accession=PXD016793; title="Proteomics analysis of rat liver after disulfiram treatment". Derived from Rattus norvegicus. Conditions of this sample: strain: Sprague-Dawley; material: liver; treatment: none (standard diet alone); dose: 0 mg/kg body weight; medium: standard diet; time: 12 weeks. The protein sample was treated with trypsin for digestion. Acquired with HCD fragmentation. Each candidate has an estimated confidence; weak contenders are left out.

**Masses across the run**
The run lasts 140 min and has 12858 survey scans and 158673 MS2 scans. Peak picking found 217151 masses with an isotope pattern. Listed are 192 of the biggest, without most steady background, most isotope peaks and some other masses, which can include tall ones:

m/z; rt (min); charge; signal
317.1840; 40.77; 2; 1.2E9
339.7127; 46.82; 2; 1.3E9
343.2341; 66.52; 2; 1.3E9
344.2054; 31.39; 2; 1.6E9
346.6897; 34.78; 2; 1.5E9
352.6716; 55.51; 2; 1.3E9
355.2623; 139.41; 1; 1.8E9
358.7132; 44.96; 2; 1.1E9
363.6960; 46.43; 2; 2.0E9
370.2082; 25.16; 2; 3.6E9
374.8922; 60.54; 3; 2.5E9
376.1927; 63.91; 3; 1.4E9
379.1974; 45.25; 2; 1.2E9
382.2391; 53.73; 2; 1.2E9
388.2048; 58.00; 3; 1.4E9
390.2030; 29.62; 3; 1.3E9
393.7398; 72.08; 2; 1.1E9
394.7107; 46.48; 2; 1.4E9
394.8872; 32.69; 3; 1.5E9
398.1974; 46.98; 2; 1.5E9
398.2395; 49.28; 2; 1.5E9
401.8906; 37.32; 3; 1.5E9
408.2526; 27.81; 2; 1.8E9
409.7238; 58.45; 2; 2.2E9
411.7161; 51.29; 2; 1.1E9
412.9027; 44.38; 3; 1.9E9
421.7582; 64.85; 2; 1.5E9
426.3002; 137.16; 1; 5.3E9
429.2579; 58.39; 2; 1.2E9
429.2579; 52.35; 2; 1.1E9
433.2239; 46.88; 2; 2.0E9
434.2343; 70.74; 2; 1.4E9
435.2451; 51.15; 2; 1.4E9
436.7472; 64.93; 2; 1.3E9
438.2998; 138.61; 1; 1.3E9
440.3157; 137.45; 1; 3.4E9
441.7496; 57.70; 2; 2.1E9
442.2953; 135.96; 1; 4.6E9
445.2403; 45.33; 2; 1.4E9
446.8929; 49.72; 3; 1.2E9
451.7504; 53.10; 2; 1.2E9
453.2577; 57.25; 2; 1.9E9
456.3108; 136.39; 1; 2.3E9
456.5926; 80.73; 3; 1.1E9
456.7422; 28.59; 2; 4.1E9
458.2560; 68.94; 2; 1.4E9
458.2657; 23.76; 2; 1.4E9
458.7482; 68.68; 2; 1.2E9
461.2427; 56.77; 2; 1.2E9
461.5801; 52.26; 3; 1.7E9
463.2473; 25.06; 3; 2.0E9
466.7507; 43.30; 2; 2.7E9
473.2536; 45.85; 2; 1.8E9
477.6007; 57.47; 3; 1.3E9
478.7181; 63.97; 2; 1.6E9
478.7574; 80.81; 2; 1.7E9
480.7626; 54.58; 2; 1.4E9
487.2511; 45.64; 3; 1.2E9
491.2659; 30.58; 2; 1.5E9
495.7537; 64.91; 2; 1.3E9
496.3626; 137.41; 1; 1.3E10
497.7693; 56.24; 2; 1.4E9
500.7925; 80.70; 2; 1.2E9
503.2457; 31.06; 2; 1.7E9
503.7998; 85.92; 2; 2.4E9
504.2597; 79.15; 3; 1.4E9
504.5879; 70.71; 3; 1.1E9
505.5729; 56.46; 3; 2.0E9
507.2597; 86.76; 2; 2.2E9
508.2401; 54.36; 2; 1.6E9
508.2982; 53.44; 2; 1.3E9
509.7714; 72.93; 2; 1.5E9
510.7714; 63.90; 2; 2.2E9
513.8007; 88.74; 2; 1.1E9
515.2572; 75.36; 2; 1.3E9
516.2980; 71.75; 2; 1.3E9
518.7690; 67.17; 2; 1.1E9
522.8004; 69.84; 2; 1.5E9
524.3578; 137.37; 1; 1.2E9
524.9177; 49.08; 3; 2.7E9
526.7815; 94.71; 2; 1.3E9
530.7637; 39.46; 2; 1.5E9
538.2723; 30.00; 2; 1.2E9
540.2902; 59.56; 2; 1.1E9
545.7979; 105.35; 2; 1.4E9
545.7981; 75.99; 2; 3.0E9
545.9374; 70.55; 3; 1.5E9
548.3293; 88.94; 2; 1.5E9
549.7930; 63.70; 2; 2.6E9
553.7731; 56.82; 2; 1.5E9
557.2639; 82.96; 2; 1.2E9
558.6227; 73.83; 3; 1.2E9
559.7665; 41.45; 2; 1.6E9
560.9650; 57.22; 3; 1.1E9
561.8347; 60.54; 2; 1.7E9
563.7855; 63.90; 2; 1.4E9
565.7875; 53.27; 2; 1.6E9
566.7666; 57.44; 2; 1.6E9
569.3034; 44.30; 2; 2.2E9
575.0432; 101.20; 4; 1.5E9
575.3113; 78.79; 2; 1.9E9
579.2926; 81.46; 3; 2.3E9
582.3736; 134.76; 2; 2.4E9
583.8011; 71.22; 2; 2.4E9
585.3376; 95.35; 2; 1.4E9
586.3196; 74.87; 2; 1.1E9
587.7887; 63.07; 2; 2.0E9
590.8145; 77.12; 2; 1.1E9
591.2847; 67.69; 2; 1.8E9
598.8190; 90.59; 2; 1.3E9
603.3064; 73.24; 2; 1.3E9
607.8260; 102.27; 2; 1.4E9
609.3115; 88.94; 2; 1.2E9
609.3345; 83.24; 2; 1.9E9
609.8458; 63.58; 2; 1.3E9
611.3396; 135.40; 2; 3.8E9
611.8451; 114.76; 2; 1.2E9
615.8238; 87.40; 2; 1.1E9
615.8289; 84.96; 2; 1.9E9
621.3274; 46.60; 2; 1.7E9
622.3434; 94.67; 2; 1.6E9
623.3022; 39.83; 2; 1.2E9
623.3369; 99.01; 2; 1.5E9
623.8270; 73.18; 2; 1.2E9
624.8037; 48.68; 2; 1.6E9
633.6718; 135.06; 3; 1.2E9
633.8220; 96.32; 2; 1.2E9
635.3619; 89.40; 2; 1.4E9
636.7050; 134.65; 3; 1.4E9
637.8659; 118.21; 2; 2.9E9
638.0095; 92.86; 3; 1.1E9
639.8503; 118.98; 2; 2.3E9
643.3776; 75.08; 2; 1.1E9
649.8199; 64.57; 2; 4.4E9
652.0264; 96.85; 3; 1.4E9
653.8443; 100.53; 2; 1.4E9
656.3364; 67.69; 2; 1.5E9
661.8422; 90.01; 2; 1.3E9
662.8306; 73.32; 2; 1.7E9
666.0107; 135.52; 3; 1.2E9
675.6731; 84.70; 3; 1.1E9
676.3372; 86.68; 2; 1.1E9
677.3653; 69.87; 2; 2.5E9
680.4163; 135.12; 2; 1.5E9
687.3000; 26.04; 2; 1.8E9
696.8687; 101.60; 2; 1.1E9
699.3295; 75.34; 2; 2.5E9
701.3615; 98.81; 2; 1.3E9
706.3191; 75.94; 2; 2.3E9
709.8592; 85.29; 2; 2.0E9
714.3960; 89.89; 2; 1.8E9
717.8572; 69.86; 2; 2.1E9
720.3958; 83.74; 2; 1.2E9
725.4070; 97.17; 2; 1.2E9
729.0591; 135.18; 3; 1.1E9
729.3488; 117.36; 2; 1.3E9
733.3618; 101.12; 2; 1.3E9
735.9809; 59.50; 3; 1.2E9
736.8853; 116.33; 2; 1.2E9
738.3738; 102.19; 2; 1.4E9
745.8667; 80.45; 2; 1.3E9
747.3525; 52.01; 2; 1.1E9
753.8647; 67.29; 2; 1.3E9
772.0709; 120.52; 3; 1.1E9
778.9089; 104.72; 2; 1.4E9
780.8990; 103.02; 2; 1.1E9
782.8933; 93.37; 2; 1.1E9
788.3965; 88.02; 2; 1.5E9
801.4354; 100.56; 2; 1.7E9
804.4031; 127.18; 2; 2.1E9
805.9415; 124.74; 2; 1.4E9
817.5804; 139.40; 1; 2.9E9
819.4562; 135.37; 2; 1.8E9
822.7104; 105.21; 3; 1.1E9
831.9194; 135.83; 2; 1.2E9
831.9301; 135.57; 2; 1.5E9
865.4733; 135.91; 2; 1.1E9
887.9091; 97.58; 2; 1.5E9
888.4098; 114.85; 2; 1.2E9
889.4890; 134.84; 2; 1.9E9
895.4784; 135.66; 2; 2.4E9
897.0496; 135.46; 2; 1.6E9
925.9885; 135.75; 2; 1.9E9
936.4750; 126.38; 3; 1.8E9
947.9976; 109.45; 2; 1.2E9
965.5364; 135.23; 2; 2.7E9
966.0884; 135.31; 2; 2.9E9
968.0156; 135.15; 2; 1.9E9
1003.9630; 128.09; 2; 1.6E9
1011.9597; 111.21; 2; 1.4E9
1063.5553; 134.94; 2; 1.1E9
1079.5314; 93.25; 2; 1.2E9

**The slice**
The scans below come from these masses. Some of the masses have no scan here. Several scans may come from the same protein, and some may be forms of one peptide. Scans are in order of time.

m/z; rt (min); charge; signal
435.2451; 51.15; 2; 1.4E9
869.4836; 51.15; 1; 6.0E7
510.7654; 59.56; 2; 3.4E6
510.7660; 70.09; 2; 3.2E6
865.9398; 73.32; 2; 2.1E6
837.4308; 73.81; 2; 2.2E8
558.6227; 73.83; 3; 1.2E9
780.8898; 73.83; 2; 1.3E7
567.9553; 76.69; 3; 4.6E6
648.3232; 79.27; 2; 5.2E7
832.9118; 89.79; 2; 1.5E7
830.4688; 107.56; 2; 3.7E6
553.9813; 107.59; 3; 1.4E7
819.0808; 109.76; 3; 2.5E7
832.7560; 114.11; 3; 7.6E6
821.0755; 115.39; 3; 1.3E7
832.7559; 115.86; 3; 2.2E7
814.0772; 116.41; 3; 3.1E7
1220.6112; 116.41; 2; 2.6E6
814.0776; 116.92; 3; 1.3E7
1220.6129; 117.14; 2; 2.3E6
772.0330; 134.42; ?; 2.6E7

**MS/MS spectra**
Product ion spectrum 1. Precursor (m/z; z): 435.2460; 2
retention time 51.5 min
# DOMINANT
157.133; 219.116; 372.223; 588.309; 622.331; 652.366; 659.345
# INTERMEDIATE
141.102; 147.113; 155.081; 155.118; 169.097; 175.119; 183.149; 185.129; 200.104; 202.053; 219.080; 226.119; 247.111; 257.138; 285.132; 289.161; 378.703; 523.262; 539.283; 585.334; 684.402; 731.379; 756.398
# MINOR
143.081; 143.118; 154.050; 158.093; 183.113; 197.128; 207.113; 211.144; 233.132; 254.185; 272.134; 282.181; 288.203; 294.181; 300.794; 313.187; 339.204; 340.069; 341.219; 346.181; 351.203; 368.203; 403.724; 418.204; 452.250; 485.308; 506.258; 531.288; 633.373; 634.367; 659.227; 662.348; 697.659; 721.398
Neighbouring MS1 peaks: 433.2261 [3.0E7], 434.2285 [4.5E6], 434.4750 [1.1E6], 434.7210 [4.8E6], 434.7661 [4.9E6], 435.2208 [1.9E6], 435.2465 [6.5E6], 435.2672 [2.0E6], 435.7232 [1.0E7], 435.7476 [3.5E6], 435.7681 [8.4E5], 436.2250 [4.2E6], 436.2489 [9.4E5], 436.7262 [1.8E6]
Best candidate: IPAGLENR
Est. probability: 99%
From: D-dopachrome decarboxylase (Ddt, P80254)
Peak labels:
158.093 → y1-NH3
175.119 → y1
183.149 → a2
211.144 → b2
226.119 → int(PAG)
254.185 → a3
257.138 → y4-H2O++
272.134 → y2-NH3
282.181 → b3
289.161 → y2
339.204 → b4
378.703 → y7++
418.204 → y3
531.288 → y4
588.309 → y5
659.345 → y6
756.398 → y7
Probable second peptide in the scan: AM[Oxidation]LSTGFK (2+, m/z 435.72): y1 147.113, b2 219.080, y2 294.181, y3 351.203, y4 452.250, y5 539.283, y6 652.366

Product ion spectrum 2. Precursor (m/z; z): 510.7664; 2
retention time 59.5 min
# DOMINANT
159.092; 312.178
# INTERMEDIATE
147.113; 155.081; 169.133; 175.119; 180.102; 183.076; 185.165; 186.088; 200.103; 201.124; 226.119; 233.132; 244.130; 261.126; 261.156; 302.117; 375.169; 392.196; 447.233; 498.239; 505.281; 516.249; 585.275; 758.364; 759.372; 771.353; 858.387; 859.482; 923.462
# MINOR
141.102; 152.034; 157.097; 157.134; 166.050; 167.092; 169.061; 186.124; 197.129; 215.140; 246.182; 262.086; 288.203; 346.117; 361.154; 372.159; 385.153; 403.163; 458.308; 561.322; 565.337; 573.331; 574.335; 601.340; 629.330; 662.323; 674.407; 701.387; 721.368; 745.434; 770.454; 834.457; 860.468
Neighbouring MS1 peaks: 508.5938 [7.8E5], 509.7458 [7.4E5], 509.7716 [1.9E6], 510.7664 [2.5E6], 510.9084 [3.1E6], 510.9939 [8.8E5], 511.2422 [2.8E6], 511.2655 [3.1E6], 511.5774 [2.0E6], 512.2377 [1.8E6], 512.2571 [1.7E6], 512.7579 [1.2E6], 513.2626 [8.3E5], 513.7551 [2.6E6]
Best candidate: PGM[Oxidation]TLLMNK
Est. probability: 99%
From: D-dopachrome decarboxylase (Ddt, P80254)
Peak labels:
147.113 → y1
155.081 → b2
244.130 → y2-NH3
261.156 → y2
302.117 → b3
375.169 → y3-NH3
385.153 → b4-H2O
392.196 → y3
403.163 → b4
498.239 → b5-H2O
505.281 → y4
516.249 → b5
565.337 → b6-CH4SO
601.340 → y5-NH3
629.330 → b6
923.462 → y8

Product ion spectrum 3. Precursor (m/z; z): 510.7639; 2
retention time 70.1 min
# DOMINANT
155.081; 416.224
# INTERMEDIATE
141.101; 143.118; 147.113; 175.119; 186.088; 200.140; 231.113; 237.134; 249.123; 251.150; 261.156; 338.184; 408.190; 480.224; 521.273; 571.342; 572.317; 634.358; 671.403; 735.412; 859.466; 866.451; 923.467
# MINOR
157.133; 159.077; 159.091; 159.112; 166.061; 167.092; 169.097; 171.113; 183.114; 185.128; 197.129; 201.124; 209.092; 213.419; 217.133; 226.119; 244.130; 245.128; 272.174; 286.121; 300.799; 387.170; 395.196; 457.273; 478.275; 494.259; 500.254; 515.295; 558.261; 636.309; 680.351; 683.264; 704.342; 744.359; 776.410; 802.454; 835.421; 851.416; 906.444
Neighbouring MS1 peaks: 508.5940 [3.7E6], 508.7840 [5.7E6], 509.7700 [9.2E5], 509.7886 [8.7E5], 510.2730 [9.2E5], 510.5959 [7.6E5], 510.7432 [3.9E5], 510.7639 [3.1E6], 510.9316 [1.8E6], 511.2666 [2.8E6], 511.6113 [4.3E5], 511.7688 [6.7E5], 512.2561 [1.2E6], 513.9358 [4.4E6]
Same precursor as scan 2, but 11 min later. A modification may sit on another residue here, which would move the fragments between the two sites. Recurring here: scan 2's b2, y1, y2 and y8.
Best candidate: PGMTLLM[Oxidation]NK
Est. probability: 99%
From: D-dopachrome decarboxylase (Ddt, P80254)
Peak labels:
147.113 → y1
155.081 → b2
244.130 → y2-NH3
261.156 → y2
286.121 → b3
387.170 → b4
408.190 → y3
457.273 → y4-CH4SO
500.254 → b5
521.273 → y4
634.358 → y5
671.403 → y6-CH4SO
735.412 → y6
802.454 → y7-CH4SO
859.466 → y8-CH4SO
866.451 → y7
906.444 → y8-NH3
923.467 → y8

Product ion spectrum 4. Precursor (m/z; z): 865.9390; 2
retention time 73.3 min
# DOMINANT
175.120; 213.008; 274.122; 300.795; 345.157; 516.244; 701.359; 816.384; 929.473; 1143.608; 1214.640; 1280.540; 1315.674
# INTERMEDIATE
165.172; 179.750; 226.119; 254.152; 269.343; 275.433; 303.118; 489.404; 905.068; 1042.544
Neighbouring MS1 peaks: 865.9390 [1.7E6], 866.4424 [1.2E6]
Best candidate: LC[Carbamidomethyl]AATATILDK[Carbamidomethyl]PEDR
Est. probability: 75%
From: D-dopachrome decarboxylase (Ddt, P80254), if the peptide is right
Peak labels:
175.120 → y1
274.122 → b2
345.157 → b3
516.244 → y4
701.359 → y5
816.384 → y6
929.473 → y7
1042.544 → y8
1143.608 → y9
1214.640 → y10
1315.674 → y11

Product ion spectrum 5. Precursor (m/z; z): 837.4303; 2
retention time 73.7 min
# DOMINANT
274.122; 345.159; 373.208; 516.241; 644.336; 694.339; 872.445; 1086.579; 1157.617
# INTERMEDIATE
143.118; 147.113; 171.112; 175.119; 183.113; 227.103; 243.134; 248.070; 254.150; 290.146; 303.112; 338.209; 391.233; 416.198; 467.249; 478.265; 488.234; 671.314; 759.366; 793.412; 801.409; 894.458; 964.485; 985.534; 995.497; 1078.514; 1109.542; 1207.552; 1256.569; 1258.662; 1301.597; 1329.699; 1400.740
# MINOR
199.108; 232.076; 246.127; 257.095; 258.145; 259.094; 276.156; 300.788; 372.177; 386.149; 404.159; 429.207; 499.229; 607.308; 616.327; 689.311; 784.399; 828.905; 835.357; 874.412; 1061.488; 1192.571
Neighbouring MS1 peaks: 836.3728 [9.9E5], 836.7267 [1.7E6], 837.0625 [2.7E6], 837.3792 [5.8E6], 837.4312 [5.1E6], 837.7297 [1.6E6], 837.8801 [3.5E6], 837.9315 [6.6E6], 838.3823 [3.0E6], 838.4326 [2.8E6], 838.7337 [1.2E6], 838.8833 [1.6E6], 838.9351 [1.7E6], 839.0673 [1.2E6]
Best candidate: LC[Carbamidomethyl]AATATILDKPEDR
Est. probability: 99%
From: D-dopachrome decarboxylase (Ddt, P80254)
Peak labels:
175.119 → y1
199.108 → int(PE-CO)
227.103 → int(PE)
232.076 → int(C[Carbamidomethyl]A)
246.127 → a2
274.122 → b2
290.146 → y2
303.112 → int(C[Carbamidomethyl]AA)
345.159 → b3
404.159 → int(C[Carbamidomethyl]AAT)
416.198 → b4
499.229 → b5-H2O
516.241 → y4
644.336 → y5
671.314 → b7-H2O
759.366 → y6
784.399 → b8-H2O
872.445 → y7
985.534 → y8
1086.579 → y9
1157.617 → y10
1258.662 → y11
1329.699 → y12
1400.740 → y13
Probable second peptide in the scan: GISC[Carbamidomethyl]M[Oxidation]NTTVSESPFK (2+, m/z 837.38): y1 147.113, b2 171.112, b3 258.145, y3 391.233, y4 478.265, y5 607.308, y6 694.339, y7 793.412, y8 894.458, y10 1109.542

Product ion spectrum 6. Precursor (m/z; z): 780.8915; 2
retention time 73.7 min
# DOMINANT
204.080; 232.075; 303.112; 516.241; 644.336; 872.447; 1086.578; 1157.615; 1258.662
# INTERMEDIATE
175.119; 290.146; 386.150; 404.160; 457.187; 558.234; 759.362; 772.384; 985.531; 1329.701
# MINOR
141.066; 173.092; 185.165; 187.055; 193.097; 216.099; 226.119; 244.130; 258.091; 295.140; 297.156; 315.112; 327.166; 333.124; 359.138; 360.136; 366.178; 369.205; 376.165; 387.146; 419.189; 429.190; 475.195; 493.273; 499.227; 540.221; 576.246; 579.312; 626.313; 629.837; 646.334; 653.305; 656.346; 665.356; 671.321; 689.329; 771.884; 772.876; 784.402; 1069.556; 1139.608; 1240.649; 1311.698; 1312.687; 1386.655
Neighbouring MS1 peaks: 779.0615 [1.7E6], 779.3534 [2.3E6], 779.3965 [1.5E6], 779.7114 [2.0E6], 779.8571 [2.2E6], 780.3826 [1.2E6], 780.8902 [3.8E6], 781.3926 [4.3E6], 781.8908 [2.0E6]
Compared with scan 5, this peptide measures about 113.08 Da lighter. The two peak together, so the shorter may have broken off the longer in the ion source. The peaks in common include that scan's y5, y6, y7, y8, y9, y10, y11 and y12. Moved by the same mass: scan 5's b3 to 232.075 (b2 here), b4 to 303.112 (b3 here).
Best candidate: C[Carbamidomethyl]AATATILDKPEDR
Est. probability: 99%
From: D-dopachrome decarboxylase (Ddt, P80254)
Peak labels:
173.092 → int(AT)
175.119 → y1
204.080 → a2
232.075 → b2
244.130 → int(DK)
290.146 → y2
303.112 → b3
376.165 → a4
386.150 → b4-H2O
404.160 → b4
419.189 → y3
457.187 → b5-H2O
475.195 → b5
493.273 → y8++
516.241 → y4
558.234 → b6-H2O
576.246 → b6
579.312 → y10++
629.837 → y11++
644.336 → y5
656.346 → y12-H2O++
665.356 → y12++
671.321 → b7-H2O
689.329 → b7
759.362 → y6
771.884 → precursor-H2O++
772.384 → precursor-H2O++ iso1
784.402 → b8-H2O
872.447 → y7
985.531 → y8
1069.556 → y9-NH3
1086.578 → y9
1139.608 → y10-H2O
1157.615 → y10
1240.649 → y11-H2O
1258.662 → y11
1311.698 → y12-H2O
1329.701 → y12
1386.655 → b13

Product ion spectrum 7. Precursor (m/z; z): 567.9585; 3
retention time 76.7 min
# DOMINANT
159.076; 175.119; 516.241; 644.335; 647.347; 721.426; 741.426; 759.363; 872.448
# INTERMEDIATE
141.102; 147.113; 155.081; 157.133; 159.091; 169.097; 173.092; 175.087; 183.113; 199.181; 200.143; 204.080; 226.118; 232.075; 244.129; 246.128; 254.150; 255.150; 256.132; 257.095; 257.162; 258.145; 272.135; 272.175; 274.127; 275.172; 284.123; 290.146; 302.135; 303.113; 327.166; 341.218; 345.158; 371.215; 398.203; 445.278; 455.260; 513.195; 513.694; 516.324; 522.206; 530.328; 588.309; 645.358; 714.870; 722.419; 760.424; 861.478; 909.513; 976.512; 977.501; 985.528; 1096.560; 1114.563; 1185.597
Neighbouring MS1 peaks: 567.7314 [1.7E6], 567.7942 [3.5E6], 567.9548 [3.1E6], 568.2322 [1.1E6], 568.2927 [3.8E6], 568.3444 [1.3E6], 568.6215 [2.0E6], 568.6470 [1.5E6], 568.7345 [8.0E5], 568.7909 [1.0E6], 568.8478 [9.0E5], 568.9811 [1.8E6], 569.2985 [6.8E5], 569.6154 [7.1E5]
Compared with scan 5, this peptide measures about 28.01 Da heavier. Recurring here: that scan's b3, y1, y2, y4, y5, y6, y7 and y8. Shifted by that mass: that scan's y9 to 1114.563.
Best candidate: LC[Carbamidomethyl]AATAT[Formyl]ILDKPEDR
Est. probability: 80%
Competing matches: LC[Carbamidomethyl]AAT[Formyl]ATILDKPEDR - 5%
Too few site-determining ions to place the modification firmly.
From: D-dopachrome decarboxylase (Ddt, P80254)
Peak labels (best match):
175.119 → y1
226.118 → int(AAT-H2O)
244.129 → int(AAT)
246.128 → a2
272.135 → y2-H2O
284.123 → int(TAT[Formyl]-H2O)
290.146 → y2
302.135 → int(TAT[Formyl])
303.113 → int(C[Carbamidomethyl]AA)
345.158 → b3
516.241 → y4
644.335 → y5
714.870 → y13++
759.363 → y6
872.448 → y7
985.528 → y8
1096.560 → y9-H2O
1114.563 → y9

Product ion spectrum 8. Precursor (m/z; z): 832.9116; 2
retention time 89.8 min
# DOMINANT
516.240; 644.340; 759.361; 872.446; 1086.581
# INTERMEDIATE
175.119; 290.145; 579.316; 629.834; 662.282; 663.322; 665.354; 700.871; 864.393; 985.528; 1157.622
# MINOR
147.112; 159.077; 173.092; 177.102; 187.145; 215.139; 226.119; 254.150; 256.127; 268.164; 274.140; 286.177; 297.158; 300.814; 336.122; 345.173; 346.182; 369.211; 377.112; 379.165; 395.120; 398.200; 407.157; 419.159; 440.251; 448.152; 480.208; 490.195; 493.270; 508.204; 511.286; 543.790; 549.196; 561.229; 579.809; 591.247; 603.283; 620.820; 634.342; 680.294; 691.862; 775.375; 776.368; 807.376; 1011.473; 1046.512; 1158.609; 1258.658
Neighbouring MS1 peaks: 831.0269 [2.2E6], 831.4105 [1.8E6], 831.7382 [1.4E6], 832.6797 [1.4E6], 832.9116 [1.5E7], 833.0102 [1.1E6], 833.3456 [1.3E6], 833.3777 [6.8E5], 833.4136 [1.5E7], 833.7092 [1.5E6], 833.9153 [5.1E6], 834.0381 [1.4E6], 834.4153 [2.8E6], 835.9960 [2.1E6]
Compared with scan 5, this peptide measures about 9.04 Da lighter. Shared peaks include scan 5's y4, y5, y6, y7, y8, y9, y10 and y11. Shifted by that mass: that scan's b3 to 336.122, b4 to 407.157.
Best candidate: LC[Trioxidation]AATATILDKPEDR
Est. probability: 90%
From: D-dopachrome decarboxylase (Ddt, P80254)
Peak labels:
173.092 → int(AT)
175.119 → y1
187.145 → int(TI-CO)
215.139 → int(TI)
256.127 → int(TAT-H2O)
268.164 → int(ATI-H2O)
274.140 → int(TAT)
286.177 → int(ATI)
290.145 → y2
336.122 → b3
345.173 → int(ATAT)
379.165 → a4
395.120 → int(C[Trioxidation]AAT)
407.157 → b4
480.208 → a5
490.195 → b5-H2O
493.270 → y8++
508.204 → b5
516.240 → y4
543.790 → y9++
561.229 → b6-H2O
579.316 → y10++
629.834 → y11++
644.340 → y5
662.282 → b7-H2O
665.354 → y12++
680.294 → b7
691.862 → y13-H2O++
700.871 → y13++
759.361 → y6
776.368 → y14++
872.446 → y7
985.528 → y8
1086.581 → y9
1157.622 → y10
1258.658 → y11

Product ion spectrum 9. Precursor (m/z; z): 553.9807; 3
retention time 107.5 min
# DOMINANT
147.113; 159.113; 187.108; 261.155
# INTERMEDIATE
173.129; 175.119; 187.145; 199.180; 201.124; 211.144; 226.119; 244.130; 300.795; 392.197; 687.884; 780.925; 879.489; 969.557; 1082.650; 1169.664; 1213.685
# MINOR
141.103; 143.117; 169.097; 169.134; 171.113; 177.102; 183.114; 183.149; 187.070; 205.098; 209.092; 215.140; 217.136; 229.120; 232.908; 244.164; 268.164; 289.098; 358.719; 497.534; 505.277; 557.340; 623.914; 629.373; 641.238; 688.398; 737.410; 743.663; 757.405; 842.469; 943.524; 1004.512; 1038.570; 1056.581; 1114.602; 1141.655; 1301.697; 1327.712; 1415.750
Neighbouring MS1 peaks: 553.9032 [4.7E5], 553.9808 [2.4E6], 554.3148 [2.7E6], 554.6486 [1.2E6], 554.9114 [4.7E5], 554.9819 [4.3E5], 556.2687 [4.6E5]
Relative to scan 2, the neutral mass is about 639.40 Da heavier. Recurring here: that scan's y1, y2, y3 and y4.
Best candidate: VSVTIRPGMTLLMNK
Est. probability: 99%
From: D-dopachrome decarboxylase (Ddt, P80254)
Peak labels:
147.113 → y1
159.113 → a2
169.097 → b2-H2O
173.129 → int(VT-CO)
187.108 → b2
187.145 → int(TI-CO)
201.124 → int(VT)
215.140 → int(TI)
244.130 → y2-NH3
261.155 → y2
268.164 → b3-H2O
392.197 → y3
505.277 → y4
687.884 → y12++
737.410 → y13++
757.405 → b14++
780.925 → y14++
1004.512 → y9

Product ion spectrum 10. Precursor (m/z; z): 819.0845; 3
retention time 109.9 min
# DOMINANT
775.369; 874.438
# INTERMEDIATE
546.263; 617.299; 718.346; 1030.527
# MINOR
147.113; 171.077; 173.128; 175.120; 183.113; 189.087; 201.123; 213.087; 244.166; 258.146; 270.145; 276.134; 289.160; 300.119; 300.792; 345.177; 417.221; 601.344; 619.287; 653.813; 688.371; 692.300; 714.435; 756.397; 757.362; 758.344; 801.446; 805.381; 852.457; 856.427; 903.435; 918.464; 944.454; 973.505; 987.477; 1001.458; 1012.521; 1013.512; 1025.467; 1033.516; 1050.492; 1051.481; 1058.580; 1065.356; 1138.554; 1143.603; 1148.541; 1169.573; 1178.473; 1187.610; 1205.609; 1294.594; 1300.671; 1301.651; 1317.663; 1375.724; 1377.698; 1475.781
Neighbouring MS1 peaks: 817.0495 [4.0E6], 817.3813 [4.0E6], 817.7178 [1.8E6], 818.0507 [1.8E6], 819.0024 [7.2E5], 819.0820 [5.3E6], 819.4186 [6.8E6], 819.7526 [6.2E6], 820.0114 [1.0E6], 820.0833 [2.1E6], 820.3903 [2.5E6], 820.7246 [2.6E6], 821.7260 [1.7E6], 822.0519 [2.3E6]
Best candidate: STEP[Oxidation]C[Carbamidomethyl]AHLLISSIGVVGTAEQNR
Est. probability: 45%
Competing matches: STEPC[Carbamidomethyl]AH[Oxidation]LLISSIGVVGTAEQNR - 25%
Too few site-determining ions to place the modification firmly.
From: D-dopachrome decarboxylase (Ddt, P80254), if the peptide is right
Peak labels (best match):
171.077 → b2-H2O
173.128 → int(IS-CO)
175.120 → y1
183.113 → int(IS-H2O)
189.087 → b2
201.123 → int(IS)
258.146 → int(SIG)
289.160 → y2
300.119 → b3-H2O
345.177 → int(SSIG)
417.221 → y3
546.263 → y4
617.299 → y5
718.346 → y6
757.362 → y7-H2O
758.344 → y7-NH3
775.369 → y7
856.427 → y8-H2O
874.438 → y8
973.505 → y9
1012.521 → y10-H2O
1025.467 → b9
1030.527 → y10
1138.554 → b10
1143.603 → y11
1317.663 → y13

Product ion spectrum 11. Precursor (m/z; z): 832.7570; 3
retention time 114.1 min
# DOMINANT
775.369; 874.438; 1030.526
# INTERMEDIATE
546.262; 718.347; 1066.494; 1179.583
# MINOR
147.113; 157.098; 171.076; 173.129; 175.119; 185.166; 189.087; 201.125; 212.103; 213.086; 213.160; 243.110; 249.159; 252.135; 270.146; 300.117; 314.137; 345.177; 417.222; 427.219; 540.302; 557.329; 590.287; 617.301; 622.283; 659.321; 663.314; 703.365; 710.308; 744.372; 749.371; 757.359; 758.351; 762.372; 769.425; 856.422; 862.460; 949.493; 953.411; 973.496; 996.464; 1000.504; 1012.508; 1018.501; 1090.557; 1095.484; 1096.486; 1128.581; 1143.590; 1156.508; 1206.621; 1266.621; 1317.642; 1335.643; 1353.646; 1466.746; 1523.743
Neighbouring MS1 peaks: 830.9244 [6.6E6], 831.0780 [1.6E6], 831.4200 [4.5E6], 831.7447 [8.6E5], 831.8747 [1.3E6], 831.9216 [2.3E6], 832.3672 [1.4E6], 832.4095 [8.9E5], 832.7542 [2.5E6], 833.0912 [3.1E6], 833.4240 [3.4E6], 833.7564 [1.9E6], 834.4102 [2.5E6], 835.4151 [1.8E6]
Best candidate: STEPC[Carbamidomethyl]AH[Carbamidomethyl]LLISSIGVVGTAEQNR
Est. probability: 70%
From: D-dopachrome decarboxylase (Ddt, P80254), if the peptide is right
Peak labels:
157.098 → int(GV)
171.076 → b2-H2O
173.129 → int(IS-CO)
175.119 → y1
189.087 → b2
201.125 → int(IS)
243.110 → int(QN)
300.117 → b3-H2O
345.177 → int(SSIG)
417.222 → y3
546.262 → y4
590.287 → b10++
617.301 → y5
718.347 → y6
749.371 → int(PC[Carbamidomethyl]AH[Carbamidomethyl]LL)
757.359 → y7-H2O
758.351 → y7-NH3
762.372 → b14++
775.369 → y7
856.422 → y8-H2O
874.438 → y8
953.411 → b8
973.496 → y9
1012.508 → y10-H2O
1030.526 → y10
1066.494 → b9
1143.590 → y11
1179.583 → b10
1266.621 → b11
1335.643 → b12-H2O
1353.646 → b12
1466.746 → b13
1523.743 → b14

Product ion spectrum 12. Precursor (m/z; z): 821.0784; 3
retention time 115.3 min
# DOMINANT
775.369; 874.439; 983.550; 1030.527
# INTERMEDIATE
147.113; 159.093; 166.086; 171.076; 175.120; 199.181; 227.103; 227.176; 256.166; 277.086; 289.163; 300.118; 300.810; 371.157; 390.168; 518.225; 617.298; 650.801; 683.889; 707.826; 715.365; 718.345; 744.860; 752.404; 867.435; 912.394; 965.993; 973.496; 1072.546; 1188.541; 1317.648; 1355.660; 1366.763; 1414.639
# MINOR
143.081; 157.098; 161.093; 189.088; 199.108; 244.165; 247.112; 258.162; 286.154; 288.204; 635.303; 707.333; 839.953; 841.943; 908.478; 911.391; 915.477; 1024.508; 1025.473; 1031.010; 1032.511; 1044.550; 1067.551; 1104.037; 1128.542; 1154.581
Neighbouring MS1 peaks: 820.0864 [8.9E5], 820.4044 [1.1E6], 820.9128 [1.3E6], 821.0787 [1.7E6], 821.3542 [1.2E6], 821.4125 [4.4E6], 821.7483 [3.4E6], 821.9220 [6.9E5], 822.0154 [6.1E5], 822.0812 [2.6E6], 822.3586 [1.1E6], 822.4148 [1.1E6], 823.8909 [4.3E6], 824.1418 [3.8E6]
Best candidate: no reliable match

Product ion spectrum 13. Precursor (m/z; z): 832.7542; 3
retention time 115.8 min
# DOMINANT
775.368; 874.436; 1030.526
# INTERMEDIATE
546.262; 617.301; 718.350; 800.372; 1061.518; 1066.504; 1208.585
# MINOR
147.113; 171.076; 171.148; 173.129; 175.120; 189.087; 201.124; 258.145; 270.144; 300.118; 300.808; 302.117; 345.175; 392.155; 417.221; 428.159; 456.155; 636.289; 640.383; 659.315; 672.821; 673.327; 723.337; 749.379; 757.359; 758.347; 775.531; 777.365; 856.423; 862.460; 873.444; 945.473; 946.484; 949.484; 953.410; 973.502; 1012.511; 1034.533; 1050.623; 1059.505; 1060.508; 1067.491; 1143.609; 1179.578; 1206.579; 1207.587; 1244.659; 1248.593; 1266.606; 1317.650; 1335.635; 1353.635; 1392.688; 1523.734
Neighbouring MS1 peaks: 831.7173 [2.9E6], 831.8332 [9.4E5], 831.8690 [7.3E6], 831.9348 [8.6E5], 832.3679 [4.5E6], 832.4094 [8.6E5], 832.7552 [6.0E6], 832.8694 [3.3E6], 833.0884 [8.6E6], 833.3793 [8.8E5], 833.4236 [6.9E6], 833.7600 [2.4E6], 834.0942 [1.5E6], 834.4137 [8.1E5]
Best candidate: STEPC[Carbamidomethyl]AH[Carbamidomethyl]LLISSIGVVGTAEQNR
Est. probability: 65%
From: D-dopachrome decarboxylase (Ddt, P80254), if the peptide is right
Peak labels:
171.076 → b2-H2O
173.129 → int(IS-CO)
175.120 → y1
189.087 → b2
201.124 → int(IS)
258.145 → int(SIG)
300.118 → b3-H2O
345.175 → int(SSIG)
417.221 → y3
546.262 → y4
617.301 → y5
636.289 → int(PC[Carbamidomethyl]AH[Carbamidomethyl]L)
718.350 → y6
749.379 → int(PC[Carbamidomethyl]AH[Carbamidomethyl]LL)
757.359 → y7-H2O
758.347 → y7-NH3
775.368 → y7
856.423 → y8-H2O
874.436 → y8
953.410 → b8
973.502 → y9
1012.511 → y10-H2O
1030.526 → y10
1066.504 → b9
1143.609 → y11
1179.578 → b10
1248.593 → b11-H2O
1266.606 → b11
1317.650 → y13
1335.635 → b12-H2O
1353.635 → b12
1523.734 → b14

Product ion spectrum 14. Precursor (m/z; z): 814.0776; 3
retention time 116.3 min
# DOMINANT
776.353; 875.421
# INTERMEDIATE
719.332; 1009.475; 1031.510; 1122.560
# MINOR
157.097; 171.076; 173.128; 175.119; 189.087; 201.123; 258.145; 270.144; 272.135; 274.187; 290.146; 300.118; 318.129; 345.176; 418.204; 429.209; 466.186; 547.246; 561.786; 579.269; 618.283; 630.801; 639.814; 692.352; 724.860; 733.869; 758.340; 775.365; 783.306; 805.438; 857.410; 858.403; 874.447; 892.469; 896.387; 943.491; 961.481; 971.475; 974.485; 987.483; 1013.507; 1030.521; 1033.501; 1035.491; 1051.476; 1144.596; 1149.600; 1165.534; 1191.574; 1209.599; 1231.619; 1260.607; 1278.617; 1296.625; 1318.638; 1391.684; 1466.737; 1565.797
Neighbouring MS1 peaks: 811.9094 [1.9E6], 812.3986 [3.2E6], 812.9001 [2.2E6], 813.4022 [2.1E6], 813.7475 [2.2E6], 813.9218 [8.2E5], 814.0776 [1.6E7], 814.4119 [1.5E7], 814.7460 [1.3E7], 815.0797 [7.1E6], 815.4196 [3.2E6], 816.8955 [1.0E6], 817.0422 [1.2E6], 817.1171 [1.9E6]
Best candidate: STEPC[Carbamidomethyl]AHLLISSIGVVGTAEQN[Deamidated]R
Est. probability: 95%
From: D-dopachrome decarboxylase (Ddt, P80254)
Peak labels:
157.097 → int(GV)
171.076 → b2-H2O
173.128 → int(IS-CO)
175.119 → y1
189.087 → b2
201.123 → int(IS)
258.145 → int(SIG)
272.135 → y2-H2O
290.146 → y2
300.118 → b3-H2O
318.129 → b3
345.176 → int(SSIG)
418.204 → y3
429.209 → y8-H2O++
466.186 → int(PC[Carbamidomethyl]AH)
547.246 → y4
561.786 → b10++
579.269 → int(PC[Carbamidomethyl]AHL)
618.283 → y5
639.814 → b12-H2O++
692.352 → int(PC[Carbamidomethyl]AHLL)
719.332 → y6
724.860 → b14-H2O++
733.869 → b14++
758.340 → y7-H2O
776.353 → y7
783.306 → b7
857.410 → y8-H2O
858.403 → y8-NH3
875.421 → y8
896.387 → b8
974.485 → y9
1009.475 → b9
1031.510 → y10
1122.560 → b10
1144.596 → y11
1191.574 → b11-H2O
1209.599 → b11
1231.619 → y12
1278.617 → b12-H2O
1296.625 → b12
1466.737 → b14
1565.797 → b15

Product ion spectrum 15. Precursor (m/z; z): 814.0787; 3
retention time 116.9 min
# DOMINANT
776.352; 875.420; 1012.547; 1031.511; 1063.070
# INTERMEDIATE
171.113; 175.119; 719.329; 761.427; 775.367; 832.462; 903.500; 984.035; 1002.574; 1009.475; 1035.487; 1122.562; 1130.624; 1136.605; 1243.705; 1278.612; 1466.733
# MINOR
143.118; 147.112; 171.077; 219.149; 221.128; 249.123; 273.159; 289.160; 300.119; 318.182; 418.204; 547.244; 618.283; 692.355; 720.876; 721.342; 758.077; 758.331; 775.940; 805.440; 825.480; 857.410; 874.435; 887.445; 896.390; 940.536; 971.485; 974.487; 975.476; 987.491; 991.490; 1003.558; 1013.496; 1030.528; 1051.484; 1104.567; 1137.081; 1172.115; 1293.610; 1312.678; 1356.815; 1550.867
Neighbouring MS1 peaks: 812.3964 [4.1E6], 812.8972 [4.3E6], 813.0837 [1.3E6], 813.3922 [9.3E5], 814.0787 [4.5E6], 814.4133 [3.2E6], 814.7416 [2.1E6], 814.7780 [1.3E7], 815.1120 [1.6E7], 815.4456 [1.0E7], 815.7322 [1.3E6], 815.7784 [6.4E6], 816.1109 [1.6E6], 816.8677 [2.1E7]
Same precursor as scan 14. A modification may sit on another residue here, which would move the fragments between the two sites. Recurring here: scan 14's y3, y4, y5, y6, y7, y8, y9 and y10.
Best candidate: STEPC[Carbamidomethyl]AHLLISSIGVVGTAEQ[Deamidated]NR
Est. probability: 70%
Competing matches: STEPC[Carbamidomethyl]AHLLISSIGVVGTAEQN[Deamidated]R - 30%
Too few site-determining ions to place the modification firmly.
From: D-dopachrome decarboxylase (Ddt, P80254)
Peak labels (best match):
171.077 → b2-H2O
175.119 → y1
289.160 → y2
300.119 → b3-H2O
418.204 → y3
547.244 → y4
618.283 → y5
692.355 → int(PC[Carbamidomethyl]AHLL)
719.329 → y6
776.352 → y7
857.410 → y8-H2O
875.420 → y8
896.390 → b8
974.487 → y9
1009.475 → b9
1013.496 → y10-H2O
1031.511 → y10
1122.562 → b10
1278.612 → b12-H2O
1466.733 → b14

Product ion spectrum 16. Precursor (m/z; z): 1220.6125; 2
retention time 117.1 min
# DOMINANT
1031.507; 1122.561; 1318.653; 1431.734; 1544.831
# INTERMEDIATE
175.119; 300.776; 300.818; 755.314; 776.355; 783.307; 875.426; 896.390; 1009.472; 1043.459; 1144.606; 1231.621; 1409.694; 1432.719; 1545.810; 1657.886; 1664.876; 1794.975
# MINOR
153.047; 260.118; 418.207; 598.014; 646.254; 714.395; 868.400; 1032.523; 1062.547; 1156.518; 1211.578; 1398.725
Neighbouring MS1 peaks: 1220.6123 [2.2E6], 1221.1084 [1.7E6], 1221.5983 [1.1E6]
Same neutral mass as scan 14, in a different charge state. Shared peaks include that scan's b10, y1, y3, y7, y8, y10, y11 and y12.
Best candidate: STEPC[Carbamidomethyl]AHLLISSIGVVGTAEQN[Deamidated]R
Est. probability: 95%
From: D-dopachrome decarboxylase (Ddt, P80254)
Peak labels:
175.119 → y1
418.207 → y3
646.254 → b6
755.314 → a7
776.355 → y7
783.307 → b7
868.400 → a8
875.426 → y8
896.390 → b8
1009.472 → b9
1031.507 → y10
1122.561 → b10
1144.606 → y11
1231.621 → y12
1318.653 → y13
1409.694 → b13
1431.734 → y14
1544.831 → y15
1657.886 → y16
1664.876 → b16
1794.975 → y17

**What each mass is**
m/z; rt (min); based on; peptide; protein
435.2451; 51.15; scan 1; IPAGLENR; Ddt
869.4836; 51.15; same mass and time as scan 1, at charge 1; IPAGLENR; Ddt
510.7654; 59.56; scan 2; PGM[Oxidation]TLLMNK; Ddt
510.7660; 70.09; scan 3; PGMTLLM[Oxidation]NK; Ddt
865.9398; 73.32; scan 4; LC[Carbamidomethyl]AATATILDK[Carbamidomethyl]PEDR (uncertain); Ddt, if the peptide is right
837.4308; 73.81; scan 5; LC[Carbamidomethyl]AATATILDKPEDR; Ddt
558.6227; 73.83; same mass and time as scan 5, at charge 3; LC[Carbamidomethyl]AATATILDKPEDR; Ddt
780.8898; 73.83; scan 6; C[Carbamidomethyl]AATATILDKPEDR; Ddt
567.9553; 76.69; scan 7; LC[Carbamidomethyl]AATAT[Formyl]ILDKPEDR (site uncertain); Ddt
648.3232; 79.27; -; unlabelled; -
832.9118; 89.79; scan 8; LC[Trioxidation]AATATILDKPEDR; Ddt
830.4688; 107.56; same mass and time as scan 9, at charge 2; VSVTIRPGMTLLMNK; Ddt
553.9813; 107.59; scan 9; VSVTIRPGMTLLMNK; Ddt
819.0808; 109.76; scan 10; STEP[Oxidation]C[Carbamidomethyl]AHLLISSIGVVGTAEQNR (only a guess); Ddt, if the peptide is right
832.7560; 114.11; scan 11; STEPC[Carbamidomethyl]AH[Carbamidomethyl]LLISSIGVVGTAEQNR (uncertain); Ddt, if the peptide is right
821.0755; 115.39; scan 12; unlabelled; -
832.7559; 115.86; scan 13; STEPC[Carbamidomethyl]AH[Carbamidomethyl]LLISSIGVVGTAEQNR (uncertain); Ddt, if the peptide is right
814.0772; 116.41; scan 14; STEPC[Carbamidomethyl]AHLLISSIGVVGTAEQN[Deamidated]R; Ddt
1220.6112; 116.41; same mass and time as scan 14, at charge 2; STEPC[Carbamidomethyl]AHLLISSIGVVGTAEQN[Deamidated]R; Ddt
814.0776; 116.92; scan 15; STEPC[Carbamidomethyl]AHLLISSIGVVGTAEQ[Deamidated]NR (site uncertain); Ddt
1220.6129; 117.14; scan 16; STEPC[Carbamidomethyl]AHLLISSIGVVGTAEQN[Deamidated]R; Ddt
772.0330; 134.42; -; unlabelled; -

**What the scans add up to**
- Scans 1, 2, 3, 5, 6, 7, 8, 9, 14, 15 and 16: 6 peptides of D-dopachrome decarboxylase (Ddt, P80254). These scans cover residues 15-75 of its 118 residues. Scans 4, 10, 11 and 13 may belong here too.